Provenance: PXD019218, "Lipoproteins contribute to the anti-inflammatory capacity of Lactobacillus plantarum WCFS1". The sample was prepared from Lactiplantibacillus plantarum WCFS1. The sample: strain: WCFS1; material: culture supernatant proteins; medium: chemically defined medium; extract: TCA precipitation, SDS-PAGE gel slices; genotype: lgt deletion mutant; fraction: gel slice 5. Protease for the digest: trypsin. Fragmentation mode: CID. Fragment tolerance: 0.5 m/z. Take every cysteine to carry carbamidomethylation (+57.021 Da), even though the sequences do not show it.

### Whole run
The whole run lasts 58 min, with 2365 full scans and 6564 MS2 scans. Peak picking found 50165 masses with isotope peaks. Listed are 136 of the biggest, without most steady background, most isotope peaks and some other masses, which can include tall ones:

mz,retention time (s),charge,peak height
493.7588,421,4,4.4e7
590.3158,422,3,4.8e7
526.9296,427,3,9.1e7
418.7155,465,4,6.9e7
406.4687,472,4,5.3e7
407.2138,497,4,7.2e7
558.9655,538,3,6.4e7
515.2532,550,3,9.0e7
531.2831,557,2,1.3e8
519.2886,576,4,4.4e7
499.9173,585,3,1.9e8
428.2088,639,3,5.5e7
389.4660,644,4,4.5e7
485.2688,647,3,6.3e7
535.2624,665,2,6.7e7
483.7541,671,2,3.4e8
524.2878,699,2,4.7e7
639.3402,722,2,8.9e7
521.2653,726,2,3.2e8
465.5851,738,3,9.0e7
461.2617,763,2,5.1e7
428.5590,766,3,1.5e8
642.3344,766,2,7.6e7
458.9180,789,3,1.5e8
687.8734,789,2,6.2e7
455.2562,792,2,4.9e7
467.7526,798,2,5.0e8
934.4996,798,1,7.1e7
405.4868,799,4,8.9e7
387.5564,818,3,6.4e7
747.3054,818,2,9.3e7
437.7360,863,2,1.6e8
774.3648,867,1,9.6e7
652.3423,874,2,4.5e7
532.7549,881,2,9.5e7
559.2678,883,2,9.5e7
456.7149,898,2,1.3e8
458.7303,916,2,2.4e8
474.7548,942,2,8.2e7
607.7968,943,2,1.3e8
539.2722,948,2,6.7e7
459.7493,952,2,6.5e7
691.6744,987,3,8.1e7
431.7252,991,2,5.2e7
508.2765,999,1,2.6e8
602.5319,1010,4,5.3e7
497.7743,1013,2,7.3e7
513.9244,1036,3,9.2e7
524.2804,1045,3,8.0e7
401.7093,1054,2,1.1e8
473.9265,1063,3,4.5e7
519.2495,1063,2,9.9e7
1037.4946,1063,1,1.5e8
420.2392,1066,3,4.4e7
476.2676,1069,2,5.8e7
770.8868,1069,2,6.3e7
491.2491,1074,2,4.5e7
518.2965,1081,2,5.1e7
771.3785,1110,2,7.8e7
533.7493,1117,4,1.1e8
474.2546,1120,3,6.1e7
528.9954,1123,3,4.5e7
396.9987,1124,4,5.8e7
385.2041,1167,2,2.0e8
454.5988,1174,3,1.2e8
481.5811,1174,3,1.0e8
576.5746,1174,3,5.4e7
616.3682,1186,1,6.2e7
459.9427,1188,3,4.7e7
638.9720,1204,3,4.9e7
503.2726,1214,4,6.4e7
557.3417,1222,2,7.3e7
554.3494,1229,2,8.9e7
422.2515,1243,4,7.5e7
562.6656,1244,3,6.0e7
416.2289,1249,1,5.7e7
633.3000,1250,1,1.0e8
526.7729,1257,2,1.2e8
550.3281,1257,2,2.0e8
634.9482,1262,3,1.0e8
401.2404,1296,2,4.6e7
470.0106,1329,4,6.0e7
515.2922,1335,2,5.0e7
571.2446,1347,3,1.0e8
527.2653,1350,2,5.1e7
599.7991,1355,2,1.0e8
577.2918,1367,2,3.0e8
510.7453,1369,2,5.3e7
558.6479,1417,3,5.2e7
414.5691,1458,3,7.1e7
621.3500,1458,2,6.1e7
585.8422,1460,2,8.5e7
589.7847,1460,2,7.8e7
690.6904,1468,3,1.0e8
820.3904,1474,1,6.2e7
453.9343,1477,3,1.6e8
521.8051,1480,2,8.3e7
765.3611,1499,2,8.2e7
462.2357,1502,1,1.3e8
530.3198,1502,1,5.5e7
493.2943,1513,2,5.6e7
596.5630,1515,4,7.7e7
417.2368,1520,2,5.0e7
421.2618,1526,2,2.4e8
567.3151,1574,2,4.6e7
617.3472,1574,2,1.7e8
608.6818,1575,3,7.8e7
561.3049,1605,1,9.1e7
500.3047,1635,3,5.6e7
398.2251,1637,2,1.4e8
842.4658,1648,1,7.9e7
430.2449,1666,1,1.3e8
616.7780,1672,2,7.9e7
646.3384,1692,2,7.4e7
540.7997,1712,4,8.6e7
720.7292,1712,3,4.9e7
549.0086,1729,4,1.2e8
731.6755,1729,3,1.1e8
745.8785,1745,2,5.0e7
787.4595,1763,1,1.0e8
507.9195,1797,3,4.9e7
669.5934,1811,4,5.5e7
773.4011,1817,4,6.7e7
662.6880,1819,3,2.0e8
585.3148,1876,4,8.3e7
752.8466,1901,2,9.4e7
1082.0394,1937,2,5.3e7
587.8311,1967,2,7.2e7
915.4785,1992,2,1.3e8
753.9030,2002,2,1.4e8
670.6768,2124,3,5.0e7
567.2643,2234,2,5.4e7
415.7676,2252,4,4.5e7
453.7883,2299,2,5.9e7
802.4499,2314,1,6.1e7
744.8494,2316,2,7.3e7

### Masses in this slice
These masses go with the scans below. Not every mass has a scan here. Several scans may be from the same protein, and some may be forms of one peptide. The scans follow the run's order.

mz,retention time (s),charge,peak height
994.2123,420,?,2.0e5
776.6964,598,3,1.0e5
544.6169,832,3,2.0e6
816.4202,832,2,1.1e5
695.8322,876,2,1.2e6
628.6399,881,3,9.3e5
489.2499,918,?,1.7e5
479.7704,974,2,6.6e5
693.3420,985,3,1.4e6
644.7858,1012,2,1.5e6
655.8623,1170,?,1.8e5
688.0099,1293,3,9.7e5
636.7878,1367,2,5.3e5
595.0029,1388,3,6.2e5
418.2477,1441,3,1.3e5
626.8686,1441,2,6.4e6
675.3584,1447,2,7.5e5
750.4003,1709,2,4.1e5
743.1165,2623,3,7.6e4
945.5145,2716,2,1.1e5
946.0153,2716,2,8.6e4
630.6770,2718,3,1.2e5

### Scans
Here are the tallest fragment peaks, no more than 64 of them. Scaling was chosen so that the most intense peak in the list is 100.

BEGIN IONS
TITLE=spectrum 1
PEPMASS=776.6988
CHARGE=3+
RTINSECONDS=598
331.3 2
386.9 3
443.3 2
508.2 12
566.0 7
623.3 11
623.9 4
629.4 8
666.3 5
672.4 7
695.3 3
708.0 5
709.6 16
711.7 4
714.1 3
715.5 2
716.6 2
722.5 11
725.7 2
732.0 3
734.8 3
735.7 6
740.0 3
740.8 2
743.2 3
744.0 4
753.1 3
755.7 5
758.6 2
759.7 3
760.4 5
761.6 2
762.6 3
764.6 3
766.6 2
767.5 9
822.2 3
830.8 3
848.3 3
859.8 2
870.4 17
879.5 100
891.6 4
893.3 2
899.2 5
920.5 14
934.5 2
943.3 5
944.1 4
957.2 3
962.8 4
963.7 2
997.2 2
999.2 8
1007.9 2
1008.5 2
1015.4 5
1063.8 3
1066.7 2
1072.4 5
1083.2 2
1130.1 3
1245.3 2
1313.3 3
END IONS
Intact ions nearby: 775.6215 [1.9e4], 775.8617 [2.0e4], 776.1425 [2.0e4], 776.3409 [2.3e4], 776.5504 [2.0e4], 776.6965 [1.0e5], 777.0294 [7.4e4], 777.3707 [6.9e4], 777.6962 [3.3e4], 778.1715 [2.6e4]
Likeliest peptide: ALEEKPQTADDDNESQPERR 99%
From: 30S ribosomal protein S1 (rpsA, F9UPL0)
Matched peaks: 879.5 [y15++], 870.4 [y15-H2O++], 709.6 [y18-H2O+++], 508.2 [y8++], 623.3 [y10++], 629.4 [y16+++], 1015.4 [y8], 331.3 [y2]

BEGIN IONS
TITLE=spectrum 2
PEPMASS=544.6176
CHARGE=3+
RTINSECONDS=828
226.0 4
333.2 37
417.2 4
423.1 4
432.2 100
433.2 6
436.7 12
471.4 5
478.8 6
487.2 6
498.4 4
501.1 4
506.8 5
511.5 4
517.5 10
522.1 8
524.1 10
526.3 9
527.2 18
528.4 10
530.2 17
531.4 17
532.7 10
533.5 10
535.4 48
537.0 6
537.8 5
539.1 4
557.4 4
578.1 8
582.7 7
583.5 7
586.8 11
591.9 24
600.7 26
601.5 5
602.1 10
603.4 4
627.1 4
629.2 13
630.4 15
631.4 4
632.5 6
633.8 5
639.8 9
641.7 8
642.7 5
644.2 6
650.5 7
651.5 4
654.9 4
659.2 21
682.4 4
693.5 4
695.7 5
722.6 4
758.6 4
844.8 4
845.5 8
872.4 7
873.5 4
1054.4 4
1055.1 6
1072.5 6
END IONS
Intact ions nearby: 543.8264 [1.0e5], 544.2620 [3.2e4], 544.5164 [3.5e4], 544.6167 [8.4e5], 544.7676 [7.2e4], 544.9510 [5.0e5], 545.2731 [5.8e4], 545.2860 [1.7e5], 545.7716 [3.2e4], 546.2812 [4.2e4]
Likeliest peptide: IKGTSDQDQNLVSAR 99%
From: Serine-type D-Ala-D-Ala carboxypeptidase (dacA2, F9UN64)
Matched peaks: 432.2 [y4], 535.4 [b10-H2O++], 333.2 [y3], 600.7 [b11++], 591.9 [b11-H2O++], 659.2 [y6], 527.2 [y5-H2O], 602.1 [b6], 845.5 [b8], 650.5 [b12++], 433.2 [y4 iso1]

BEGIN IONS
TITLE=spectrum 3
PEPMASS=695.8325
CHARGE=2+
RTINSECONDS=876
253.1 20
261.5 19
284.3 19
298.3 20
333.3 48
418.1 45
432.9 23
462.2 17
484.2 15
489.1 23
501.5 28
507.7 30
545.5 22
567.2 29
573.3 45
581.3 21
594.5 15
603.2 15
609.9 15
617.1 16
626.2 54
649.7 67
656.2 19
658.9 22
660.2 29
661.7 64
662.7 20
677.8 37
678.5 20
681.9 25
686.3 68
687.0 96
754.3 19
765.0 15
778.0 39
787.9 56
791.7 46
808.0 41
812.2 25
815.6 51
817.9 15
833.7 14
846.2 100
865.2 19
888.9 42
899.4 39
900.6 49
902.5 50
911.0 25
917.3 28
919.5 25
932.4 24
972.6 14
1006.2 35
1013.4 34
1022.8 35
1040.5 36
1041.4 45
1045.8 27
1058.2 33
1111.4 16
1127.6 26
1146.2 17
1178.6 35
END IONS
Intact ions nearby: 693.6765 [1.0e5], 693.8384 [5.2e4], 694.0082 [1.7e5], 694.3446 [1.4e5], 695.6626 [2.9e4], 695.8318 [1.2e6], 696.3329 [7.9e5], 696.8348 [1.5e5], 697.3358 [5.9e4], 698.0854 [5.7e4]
Likeliest peptide: GTSDQDQNLVSAR 99%
From: Serine-type D-Ala-D-Ala carboxypeptidase (dacA2, F9UN64)
Matched peaks: 846.2 [b8], 687.0 [prec-H2O++], 902.5 [y8], 333.3 [y3], 573.3 [y10++], 1040.5 [b10-H2O], 1127.6 [b11-H2O or y10-H2O], 489.1 [b5], 545.5 [y5], 617.1 [y11++]

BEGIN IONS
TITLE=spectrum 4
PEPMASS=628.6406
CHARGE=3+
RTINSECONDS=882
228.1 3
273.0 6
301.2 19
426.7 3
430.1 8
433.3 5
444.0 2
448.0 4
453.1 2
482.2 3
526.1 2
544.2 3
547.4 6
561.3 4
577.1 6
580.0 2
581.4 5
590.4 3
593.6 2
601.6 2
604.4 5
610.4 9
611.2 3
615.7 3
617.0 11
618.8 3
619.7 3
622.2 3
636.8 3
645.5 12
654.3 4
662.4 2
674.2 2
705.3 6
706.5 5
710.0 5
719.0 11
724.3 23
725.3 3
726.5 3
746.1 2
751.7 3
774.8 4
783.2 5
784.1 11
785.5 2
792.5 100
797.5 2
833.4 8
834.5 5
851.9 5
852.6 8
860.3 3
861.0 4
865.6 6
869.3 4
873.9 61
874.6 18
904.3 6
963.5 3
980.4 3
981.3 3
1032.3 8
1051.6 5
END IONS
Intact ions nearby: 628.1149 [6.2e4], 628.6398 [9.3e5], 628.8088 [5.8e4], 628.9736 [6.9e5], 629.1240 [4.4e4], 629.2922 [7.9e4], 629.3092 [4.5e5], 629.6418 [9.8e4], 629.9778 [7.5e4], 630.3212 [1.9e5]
Likeliest peptide: HYFEQQAQKYQTNAK 99%
From: Metal ion ABC transporter, substrate binding protein (lp_3302, F9UTI9)
Matched peaks: 792.5 [y13++], 873.9 [y14++], 724.3 [y6], 301.2 [b2], 645.5 [y11-H2O++], 719.0 [y12++], 1032.3 [b8], 833.4 [b6], 430.1 [b3-H2O], 577.1 [b4], 705.3 [b5], 904.3 [b7], 834.5 [b6 iso1], 1051.6 [y9], 433.3 [y4], 448.0 [b3], 561.3 [y5], 725.3 [y6 iso1], 426.7 [y7++], 590.4 [y10++], 980.4 [y8], 662.4 [b10++]

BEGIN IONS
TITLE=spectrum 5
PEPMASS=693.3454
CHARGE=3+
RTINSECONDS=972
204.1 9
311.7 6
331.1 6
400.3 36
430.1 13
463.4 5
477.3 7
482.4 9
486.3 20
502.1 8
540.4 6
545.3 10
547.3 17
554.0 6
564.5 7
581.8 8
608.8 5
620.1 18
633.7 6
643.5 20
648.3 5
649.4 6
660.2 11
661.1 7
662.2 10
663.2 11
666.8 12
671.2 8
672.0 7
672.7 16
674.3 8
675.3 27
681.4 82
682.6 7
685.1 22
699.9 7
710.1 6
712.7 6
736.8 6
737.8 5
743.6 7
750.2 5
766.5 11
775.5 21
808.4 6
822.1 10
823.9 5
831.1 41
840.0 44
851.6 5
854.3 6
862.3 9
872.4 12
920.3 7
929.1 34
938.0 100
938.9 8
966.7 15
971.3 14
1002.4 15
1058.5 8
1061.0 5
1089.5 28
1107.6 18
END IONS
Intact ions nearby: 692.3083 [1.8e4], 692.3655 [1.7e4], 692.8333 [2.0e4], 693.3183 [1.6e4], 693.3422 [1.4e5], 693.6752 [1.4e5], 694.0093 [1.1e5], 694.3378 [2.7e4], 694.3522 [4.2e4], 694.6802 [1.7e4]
Likeliest peptide: SDTKPQTNVSGTSDLM[Oxidation]PVGK 99%
From: ABC transporter, substrate binding protein (lp_2974, F9USA6)
Matched peaks: 938.0 [b18++], 840.0 [b16++], 831.1 [b16-H2O++], 400.3 [y4], 929.1 [b18-H2O++], 1089.5 [y11-H2O], 775.5 [y7 or y15++], 643.5 [b13-H2O++ or y6-NH3], 486.3 [b9++], 1107.6 [y11], 547.3 [y5], 966.7 [b19++], 971.3 [b9], 872.4 [b8], 660.2 [y6], 766.5 [b15++ or y15-H2O++], 545.3 [y11-H2O++], 482.4 [y9++], 862.3 [y8], 204.1 [y2], 1058.5 [b10], 710.1 [b14++], 823.9 [y16++], 608.8 [b12++]

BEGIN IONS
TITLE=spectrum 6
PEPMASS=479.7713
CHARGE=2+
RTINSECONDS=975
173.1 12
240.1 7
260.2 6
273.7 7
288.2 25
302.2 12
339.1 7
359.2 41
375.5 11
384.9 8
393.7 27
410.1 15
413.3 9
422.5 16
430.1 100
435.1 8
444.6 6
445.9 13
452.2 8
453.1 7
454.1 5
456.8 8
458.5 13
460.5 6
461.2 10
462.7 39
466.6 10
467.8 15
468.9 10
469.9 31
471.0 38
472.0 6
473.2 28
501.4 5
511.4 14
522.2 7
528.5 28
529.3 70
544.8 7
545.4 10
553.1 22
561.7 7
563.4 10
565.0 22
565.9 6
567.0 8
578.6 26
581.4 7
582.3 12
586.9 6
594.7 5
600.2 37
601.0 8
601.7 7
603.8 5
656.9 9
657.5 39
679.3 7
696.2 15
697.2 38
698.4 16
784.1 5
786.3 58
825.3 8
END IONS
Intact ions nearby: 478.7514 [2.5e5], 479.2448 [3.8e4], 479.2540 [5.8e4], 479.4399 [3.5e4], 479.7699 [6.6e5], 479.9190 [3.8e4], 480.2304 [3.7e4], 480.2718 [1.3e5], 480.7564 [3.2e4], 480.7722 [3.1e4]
Likeliest peptide: TAEQVAALR 99%
From: Small ribosomal subunit protein uS5 (rpsE, Q88XW9)
Matched peaks: 430.1 [y4 or b4], 529.3 [y5], 786.3 [y7], 359.2 [y3], 657.5 [y6], 471.0 [prec-H2O++], 600.2 [b6], 393.7 [y7++], 288.2 [y2], 582.3 [b6-H2O], 302.2 [b3], 173.1 [b2], 413.3 [y4-NH3 or b4-NH3]

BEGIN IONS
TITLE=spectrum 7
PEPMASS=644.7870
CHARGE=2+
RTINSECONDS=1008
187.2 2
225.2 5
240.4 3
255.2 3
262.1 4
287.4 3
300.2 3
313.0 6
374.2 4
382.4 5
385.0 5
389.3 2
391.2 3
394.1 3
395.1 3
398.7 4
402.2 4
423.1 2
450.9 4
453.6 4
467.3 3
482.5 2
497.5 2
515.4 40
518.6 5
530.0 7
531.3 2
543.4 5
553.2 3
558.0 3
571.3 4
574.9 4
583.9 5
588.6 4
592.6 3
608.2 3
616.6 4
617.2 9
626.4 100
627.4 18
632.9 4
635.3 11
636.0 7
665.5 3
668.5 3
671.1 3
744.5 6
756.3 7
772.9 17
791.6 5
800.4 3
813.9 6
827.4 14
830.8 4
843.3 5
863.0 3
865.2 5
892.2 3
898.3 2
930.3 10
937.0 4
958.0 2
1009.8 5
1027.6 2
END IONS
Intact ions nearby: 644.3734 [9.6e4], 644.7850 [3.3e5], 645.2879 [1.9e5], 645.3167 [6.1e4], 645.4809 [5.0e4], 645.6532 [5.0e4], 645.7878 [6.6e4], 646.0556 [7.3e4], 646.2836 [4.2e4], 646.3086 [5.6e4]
Likeliest peptide: NFEAAYNQM[Oxidation]GK 90%
From: Extracellular protein, membrane-anchored (lp_2812, F9URS4)
Matched peaks: 515.4 [b5-H2O], 827.4 [y7], 635.3 [prec-H2O++], 756.3 [y6], 262.1 [b2], 374.2 [b3-NH3], 391.2 [b3]

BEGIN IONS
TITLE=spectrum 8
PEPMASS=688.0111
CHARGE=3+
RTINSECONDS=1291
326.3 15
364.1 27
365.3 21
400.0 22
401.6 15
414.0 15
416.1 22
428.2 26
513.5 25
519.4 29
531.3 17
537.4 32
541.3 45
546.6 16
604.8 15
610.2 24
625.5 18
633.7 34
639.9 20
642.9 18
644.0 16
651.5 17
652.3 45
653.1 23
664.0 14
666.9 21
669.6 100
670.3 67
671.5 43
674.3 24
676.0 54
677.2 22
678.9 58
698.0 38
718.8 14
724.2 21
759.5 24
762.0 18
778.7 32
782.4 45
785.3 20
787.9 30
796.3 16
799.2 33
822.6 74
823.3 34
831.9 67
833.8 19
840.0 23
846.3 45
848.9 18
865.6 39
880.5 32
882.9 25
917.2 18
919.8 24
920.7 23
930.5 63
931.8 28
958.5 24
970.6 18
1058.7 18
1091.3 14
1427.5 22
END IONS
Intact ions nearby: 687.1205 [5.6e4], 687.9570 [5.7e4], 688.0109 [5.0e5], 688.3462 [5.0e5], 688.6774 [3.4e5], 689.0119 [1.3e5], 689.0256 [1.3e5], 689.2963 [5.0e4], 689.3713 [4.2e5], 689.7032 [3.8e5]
Relative to scan 5, the neutral mass is about 16.00 Da lighter. The peaks in common include scan 5's b10. Shifted by that mass, divided by the ion's charge: scan 5's b16++ to 831.9, b19++ to 958.5, y5 to 531.3, y8 to 846.3.
Likeliest peptide: SDTKPQTNVSGTSDLMPVGK 99%
From: ABC transporter, substrate binding protein (lp_2974, F9USA6)
Matched peaks: 831.9 [b16++], 846.3 [y8], 652.3 [b13++], 759.5 [y7], 958.5 [b19++], 1058.7 [b10], 531.3 [y5], 546.6 [y11++]

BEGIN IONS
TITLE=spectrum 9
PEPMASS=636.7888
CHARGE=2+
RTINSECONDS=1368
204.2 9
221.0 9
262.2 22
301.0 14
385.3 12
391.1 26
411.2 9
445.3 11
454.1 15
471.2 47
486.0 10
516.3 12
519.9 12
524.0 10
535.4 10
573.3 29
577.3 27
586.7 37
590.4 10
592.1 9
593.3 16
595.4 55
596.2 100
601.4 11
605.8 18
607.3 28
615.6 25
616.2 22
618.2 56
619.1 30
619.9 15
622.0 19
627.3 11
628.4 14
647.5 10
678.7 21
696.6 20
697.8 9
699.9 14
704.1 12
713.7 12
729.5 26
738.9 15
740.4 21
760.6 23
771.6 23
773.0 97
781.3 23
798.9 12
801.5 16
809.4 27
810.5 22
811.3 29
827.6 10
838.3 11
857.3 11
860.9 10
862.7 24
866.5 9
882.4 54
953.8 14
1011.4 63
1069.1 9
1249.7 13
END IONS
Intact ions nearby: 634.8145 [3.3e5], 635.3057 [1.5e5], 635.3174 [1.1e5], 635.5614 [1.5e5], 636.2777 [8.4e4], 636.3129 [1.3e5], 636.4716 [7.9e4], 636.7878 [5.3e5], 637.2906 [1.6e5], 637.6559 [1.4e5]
Relative to scan 7, this peptide measures about 16.00 Da lighter. Shared peaks include scan 7's b2 and b3. Shifted by that mass: scan 7's y6 to 740.4, y7 to 811.3.
Likeliest peptide: NFEAAYNQMGK 99%
From: Extracellular protein, membrane-anchored (lp_2812, F9URS4)
Matched peaks: 1011.4 [y9], 882.4 [y8], 811.3 [y7], 577.3 [y5], 391.1 [b3], 262.2 [b2], 740.4 [y6], 445.3 [b4-NH3 or y4-H2O], 204.2 [y2]

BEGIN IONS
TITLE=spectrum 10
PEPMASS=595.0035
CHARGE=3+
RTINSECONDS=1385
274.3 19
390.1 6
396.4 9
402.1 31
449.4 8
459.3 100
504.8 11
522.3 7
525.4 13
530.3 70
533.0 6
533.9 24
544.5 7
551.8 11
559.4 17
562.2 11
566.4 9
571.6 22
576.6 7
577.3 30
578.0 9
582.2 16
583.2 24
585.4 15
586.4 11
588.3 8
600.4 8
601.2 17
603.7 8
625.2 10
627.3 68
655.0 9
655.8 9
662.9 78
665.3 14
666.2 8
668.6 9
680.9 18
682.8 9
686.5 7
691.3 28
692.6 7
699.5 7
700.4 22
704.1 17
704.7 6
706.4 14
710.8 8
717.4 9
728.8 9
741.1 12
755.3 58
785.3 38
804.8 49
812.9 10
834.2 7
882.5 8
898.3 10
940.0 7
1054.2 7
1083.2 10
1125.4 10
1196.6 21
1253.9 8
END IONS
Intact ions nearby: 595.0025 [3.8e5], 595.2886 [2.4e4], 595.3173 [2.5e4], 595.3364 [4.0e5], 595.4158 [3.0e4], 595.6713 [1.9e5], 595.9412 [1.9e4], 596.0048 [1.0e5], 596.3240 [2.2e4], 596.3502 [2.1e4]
Likeliest peptide: IMLKPAVEGSGVAAGGAVR 99%
From: Small ribosomal subunit protein uS5 (rpsE, Q88XW9)
Matched peaks: 459.3 [y5], 662.9 [b14++], 530.3 [y6], 627.3 [b13++], 755.3 [b17++], 804.8 [b18++], 402.1 [y4], 691.3 [b15++], 700.4 [y8], 274.3 [y2], 601.2 [y7], 504.8 [b10-H2O++], 882.5 [b8], 710.8 [b16-H2O++]

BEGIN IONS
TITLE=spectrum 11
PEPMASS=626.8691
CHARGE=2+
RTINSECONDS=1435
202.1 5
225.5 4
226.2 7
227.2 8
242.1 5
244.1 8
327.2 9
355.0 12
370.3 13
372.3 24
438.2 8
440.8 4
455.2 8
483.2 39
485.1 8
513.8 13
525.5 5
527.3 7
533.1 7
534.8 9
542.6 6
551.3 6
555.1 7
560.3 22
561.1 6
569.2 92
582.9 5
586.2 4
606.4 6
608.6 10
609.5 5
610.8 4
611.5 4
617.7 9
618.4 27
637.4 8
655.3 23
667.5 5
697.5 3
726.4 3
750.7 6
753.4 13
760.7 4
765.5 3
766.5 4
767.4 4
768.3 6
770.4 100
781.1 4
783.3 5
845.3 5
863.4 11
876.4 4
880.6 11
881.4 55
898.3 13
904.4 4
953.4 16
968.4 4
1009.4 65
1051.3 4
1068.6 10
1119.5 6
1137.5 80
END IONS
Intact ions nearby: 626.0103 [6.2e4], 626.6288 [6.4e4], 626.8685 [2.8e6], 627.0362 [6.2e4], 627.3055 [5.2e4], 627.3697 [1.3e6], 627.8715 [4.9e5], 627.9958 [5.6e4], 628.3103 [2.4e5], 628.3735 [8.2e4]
Likeliest peptide: AIGLQPSTIKQP 99%
From: ABC transporter, substrate binding protein (lp_2974, F9USA6)
Matched peaks: 770.4 [y7], 569.2 [b11++ or y5-NH3], 1137.5 [b11], 1009.4 [b10], 881.4 [b9], 483.2 [b5], 372.3 [y3], 655.3 [y6-H2O], 753.4 [y7-NH3], 898.3 [y8], 355.0 [b4 or y3-NH3], 863.4 [b9-H2O], 1068.6 [y10], 534.8 [y10++], 327.2 [a4], 617.7 [prec-H2O++], 455.2 [a5], 244.1 [y2], 485.1 [y4], 1119.5 [b11-H2O], 768.3 [b8], 242.1 [b3], 586.2 [y5]

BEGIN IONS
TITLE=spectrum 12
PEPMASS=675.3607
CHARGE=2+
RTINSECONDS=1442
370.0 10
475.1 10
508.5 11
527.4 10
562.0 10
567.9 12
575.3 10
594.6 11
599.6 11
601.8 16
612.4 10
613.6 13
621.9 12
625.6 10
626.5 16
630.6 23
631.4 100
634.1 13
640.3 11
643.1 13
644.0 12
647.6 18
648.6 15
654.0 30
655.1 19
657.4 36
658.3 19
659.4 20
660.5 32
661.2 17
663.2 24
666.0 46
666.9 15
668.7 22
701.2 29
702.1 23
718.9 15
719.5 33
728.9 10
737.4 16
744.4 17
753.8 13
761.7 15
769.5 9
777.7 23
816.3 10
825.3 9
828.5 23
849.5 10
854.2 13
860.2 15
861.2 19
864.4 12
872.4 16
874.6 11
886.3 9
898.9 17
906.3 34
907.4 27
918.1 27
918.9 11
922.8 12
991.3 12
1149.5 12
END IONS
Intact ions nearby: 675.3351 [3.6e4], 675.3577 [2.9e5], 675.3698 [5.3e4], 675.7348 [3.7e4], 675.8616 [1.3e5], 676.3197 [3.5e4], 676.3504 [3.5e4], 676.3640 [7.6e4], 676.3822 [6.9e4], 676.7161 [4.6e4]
Likeliest peptide: SINYQIPGTQTK 90%
From: Serine-type D-Ala-D-Ala carboxypeptidase (dacA2, F9UN64)
Matched peaks: 631.4 [y6], 666.0 [prec-H2O++], 719.5 [b6], 744.4 [y7], 1149.5 [y10]

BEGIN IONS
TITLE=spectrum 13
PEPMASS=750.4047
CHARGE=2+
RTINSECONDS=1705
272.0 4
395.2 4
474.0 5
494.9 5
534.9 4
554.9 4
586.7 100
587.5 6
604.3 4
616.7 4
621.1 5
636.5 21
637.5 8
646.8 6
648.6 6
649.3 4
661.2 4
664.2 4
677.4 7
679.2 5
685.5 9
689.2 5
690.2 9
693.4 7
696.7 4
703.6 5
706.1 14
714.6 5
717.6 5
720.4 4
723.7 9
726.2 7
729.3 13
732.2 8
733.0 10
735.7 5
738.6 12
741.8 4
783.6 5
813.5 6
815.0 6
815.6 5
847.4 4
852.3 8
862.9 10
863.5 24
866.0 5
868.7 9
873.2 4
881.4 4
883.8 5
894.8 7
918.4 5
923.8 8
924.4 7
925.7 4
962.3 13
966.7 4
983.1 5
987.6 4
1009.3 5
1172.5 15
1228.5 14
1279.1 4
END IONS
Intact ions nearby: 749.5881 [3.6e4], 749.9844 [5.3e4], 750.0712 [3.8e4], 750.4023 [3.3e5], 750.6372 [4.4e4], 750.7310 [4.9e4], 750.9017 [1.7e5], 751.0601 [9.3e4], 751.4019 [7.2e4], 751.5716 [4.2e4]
Likeliest peptide: LDVPLVNQM[Oxidation]TTPR 99%
From: Extracellular protein, membrane-anchored (lp_2812, F9URS4)
Matched peaks: 586.7 [y10++], 863.5 [y7], 636.5 [y11++], 1172.5 [y10], 1228.5 [b11], 962.3 [y8], 732.2 [y6-NH3], 474.0 [y4], 621.1 [y5], 604.3 [y5-NH3], 272.0 [y2]

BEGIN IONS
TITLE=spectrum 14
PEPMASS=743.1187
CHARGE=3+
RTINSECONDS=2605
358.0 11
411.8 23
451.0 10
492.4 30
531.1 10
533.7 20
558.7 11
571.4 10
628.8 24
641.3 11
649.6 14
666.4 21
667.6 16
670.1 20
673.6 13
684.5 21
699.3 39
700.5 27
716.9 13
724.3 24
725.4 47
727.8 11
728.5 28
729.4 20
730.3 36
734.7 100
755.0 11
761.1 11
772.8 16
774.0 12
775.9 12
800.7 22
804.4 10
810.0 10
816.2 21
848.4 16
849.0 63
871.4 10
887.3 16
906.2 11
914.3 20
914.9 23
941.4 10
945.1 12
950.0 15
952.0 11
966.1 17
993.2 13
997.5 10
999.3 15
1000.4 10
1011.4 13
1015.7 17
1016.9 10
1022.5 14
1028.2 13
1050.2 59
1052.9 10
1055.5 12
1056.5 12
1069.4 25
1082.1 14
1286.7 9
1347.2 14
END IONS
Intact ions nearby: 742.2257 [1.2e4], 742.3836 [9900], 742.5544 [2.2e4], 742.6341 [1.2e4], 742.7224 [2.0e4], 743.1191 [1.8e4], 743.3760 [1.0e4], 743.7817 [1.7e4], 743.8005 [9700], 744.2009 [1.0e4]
Likeliest peptide: KTTTVPTLVTAVTDLKAAGLVK 99%
From: ABC transporter, substrate binding protein (lp_2974, F9USA6)
Matched peaks: 849.0 [y17++], 1050.2 [y21++], 800.7 [y16++], 1015.7 [y10], 871.4 [b17++], 1286.7 [y13]

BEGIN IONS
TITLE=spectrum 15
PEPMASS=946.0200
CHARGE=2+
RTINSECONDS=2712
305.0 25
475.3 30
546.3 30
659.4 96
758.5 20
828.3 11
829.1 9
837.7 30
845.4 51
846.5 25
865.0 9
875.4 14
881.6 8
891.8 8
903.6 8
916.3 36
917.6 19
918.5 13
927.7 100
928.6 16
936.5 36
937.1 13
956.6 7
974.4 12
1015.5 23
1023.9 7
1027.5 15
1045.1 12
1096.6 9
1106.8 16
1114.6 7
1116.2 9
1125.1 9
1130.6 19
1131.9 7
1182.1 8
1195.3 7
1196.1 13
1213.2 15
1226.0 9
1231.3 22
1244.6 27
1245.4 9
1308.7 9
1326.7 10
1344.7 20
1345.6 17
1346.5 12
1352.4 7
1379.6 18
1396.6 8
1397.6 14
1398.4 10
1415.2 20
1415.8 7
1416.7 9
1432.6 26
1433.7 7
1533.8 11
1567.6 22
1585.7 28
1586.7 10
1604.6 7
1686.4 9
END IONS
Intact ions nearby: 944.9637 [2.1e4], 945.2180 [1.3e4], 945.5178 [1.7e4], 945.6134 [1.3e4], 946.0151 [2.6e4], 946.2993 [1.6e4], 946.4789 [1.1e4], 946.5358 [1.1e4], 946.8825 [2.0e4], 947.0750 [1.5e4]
Likeliest peptide: VVSATSTNDVASVLAGLTGK selected as M+1 99%
From: ABC transporter, substrate binding protein (lp_2974, F9USA6)
Matched peaks: 659.4 [y7], 845.4 [y9], 916.3 [y10], 936.5 [prec-H2O++], 475.3 [y5], 546.3 [y6], 1585.7 [b17], 1244.6 [y13], 1432.6 [y15], 305.0 [y3], 846.5 [y9 iso1], 1015.5 [y11], 1567.6 [b17-H2O], 1344.7 [b14], 758.5 [y8], 1130.6 [y12], 1027.5 [b11-H2O], 1397.6 [b15-H2O], 875.4 [b9], 974.4 [b10], 828.3 [y9-NH3], 1533.8 [y16], 1398.4 [b15-H2O iso1], 1586.7 [b17 iso1], 1245.4 [y13 iso1], 1433.7 [y15 iso1], 1114.6 [b12-H2O], 1604.6 [y17]

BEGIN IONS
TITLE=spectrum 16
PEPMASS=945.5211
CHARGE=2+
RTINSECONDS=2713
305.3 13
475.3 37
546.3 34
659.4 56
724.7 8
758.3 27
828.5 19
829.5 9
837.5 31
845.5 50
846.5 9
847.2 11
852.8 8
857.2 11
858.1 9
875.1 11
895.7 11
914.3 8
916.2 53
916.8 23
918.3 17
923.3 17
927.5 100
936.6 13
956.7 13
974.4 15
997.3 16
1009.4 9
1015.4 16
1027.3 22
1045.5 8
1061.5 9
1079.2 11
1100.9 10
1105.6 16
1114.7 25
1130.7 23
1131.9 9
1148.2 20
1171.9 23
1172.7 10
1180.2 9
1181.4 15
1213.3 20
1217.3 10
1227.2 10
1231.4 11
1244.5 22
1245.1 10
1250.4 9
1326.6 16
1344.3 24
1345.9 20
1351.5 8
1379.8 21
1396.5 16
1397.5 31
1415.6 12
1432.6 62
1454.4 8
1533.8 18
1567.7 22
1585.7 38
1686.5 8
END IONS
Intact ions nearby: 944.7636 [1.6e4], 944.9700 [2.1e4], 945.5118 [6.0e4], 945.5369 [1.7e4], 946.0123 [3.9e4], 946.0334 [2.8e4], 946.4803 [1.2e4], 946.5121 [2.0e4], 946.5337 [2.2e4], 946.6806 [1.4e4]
Likeliest peptide: VVSATSTNDVASVLAGLTGK 99%
From: ABC transporter, substrate binding protein (lp_2974, F9USA6)
Matched peaks: 1432.6 [y15], 659.4 [y7], 916.2 [y10], 845.5 [y9], 1585.7 [b17], 475.3 [y5], 546.3 [y6], 837.5 [y18-H2O++], 758.3 [y8], 1130.7 [y12], 1244.5 [y13], 1567.7 [b17-H2O], 1027.3 [b11-H2O], 1345.9 [y14], 828.5 [y9-NH3], 1533.8 [y16], 1015.4 [y11], 1326.6 [b14-H2O], 974.4 [b10], 305.3 [y3], 936.6 [prec-H2O++], 1415.6 [b15], 857.2 [b9-H2O], 846.5 [y9 iso1], 829.5 [y9-NH3 iso1], 1045.5 [b11], 1454.4 [b16-H2O]

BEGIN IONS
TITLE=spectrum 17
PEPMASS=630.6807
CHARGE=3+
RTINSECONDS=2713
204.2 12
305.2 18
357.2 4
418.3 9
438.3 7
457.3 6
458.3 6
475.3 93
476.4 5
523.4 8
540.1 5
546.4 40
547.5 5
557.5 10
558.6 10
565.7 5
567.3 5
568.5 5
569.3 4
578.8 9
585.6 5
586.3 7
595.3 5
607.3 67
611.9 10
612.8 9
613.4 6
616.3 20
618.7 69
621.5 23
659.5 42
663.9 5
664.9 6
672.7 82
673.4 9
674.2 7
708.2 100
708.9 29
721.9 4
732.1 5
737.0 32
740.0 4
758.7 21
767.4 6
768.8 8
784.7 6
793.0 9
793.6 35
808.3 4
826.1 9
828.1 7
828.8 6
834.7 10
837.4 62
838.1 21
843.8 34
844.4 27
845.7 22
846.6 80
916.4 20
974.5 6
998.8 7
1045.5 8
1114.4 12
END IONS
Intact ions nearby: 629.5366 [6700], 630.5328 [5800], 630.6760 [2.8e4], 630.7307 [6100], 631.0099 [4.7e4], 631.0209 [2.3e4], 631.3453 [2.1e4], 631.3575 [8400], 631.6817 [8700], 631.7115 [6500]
Same neutral mass as scan 16, in a different charge state and at about the same time. Recurring here: that scan's b10, b11, y3, y5, y6, y7, y8 and y10.
Likeliest peptide: VVSATSTNDVASVLAGLTGK 99%
From: ABC transporter, substrate binding protein (lp_2974, F9USA6)
Matched peaks: 708.2 [b15++ or y15-H2O++], 475.3 [y5], 846.6 [y18++], 607.3 [b13-H2O++], 659.5 [y7], 546.4 [y6], 793.6 [b17++], 843.8 [b18++], 737.0 [b16++], 758.7 [y8], 616.3 [b13++], 916.4 [y10], 305.2 [y3], 204.2 [y2], 418.3 [y4], 523.4 [b11++], 1045.5 [b11], 457.3 [y5-H2O], 767.4 [y16++], 784.7 [b17-H2O++], 974.5 [b10], 663.9 [b14-H2O++], 547.5 [y6 iso1], 476.4 [y5 iso1], 357.2 [b4]

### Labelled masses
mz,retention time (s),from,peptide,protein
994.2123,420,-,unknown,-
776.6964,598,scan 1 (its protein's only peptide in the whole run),ALEEKPQTADDDNESQPERR,rpsA (rests on one peptide)
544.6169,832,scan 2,IKGTSDQDQNLVSAR,dacA2
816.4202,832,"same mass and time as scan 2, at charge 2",IKGTSDQDQNLVSAR,dacA2
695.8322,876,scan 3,GTSDQDQNLVSAR,dacA2
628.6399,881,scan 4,HYFEQQAQKYQTNAK,"Metal ion ABC transporter, substrate binding protein (F9UTI9)"
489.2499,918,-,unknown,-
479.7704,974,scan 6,TAEQVAALR,rpsE
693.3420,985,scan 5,SDTKPQTNVSGTSDLM[Oxidation]PVGK,"ABC transporter, substrate binding protein (F9USA6)"
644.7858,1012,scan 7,NFEAAYNQM[Oxidation]GK,"Extracellular protein, membrane-anchored (F9URS4)"
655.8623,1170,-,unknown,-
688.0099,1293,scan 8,SDTKPQTNVSGTSDLMPVGK,"ABC transporter, substrate binding protein (F9USA6)"
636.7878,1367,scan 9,NFEAAYNQMGK,"Extracellular protein, membrane-anchored (F9URS4)"
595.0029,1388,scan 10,IMLKPAVEGSGVAAGGAVR,rpsE
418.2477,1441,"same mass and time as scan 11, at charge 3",AIGLQPSTIKQP,"ABC transporter, substrate binding protein (F9USA6)"
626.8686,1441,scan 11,AIGLQPSTIKQP,"ABC transporter, substrate binding protein (F9USA6)"
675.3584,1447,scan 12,SINYQIPGTQTK,dacA2
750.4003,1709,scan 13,LDVPLVNQM[Oxidation]TTPR,"Extracellular protein, membrane-anchored (F9URS4)"
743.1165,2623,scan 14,KTTTVPTLVTAVTDLKAAGLVK,"ABC transporter, substrate binding protein (F9USA6)"
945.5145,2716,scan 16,VVSATSTNDVASVLAGLTGK,"ABC transporter, substrate binding protein (F9USA6)"
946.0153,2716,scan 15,VVSATSTNDVASVLAGLTGK selected as M+1,"ABC transporter, substrate binding protein (F9USA6)"
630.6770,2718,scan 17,VVSATSTNDVASVLAGLTGK,"ABC transporter, substrate binding protein (F9USA6)"

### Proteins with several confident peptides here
- Scans 2, 3 and 12: 3 peptides of Serine-type D-Ala-D-Ala carboxypeptidase (dacA2, F9UN64). These scans cover residues 184-198 and 309-320 of its 412 residues.
- Scans 5, 8, 11, 14, 15, 16 and 17: 4 peptides of ABC transporter, substrate binding protein (lp_2974, F9USA6). These scans cover residues 111-152, 198-217 and 310-321 of its 321 residues.
- Scans 6 and 10: 2 peptides of Small ribosomal subunit protein uS5 (rpsE, Q88XW9). These scans cover residues 94-112 and 149-157 of its 166 residues.
- Scans 7, 9 and 13: 2 peptides of Extracellular protein, membrane-anchored (lp_2812, F9URS4). These scans cover residues 64-76 and 237-247 of its 256 residues.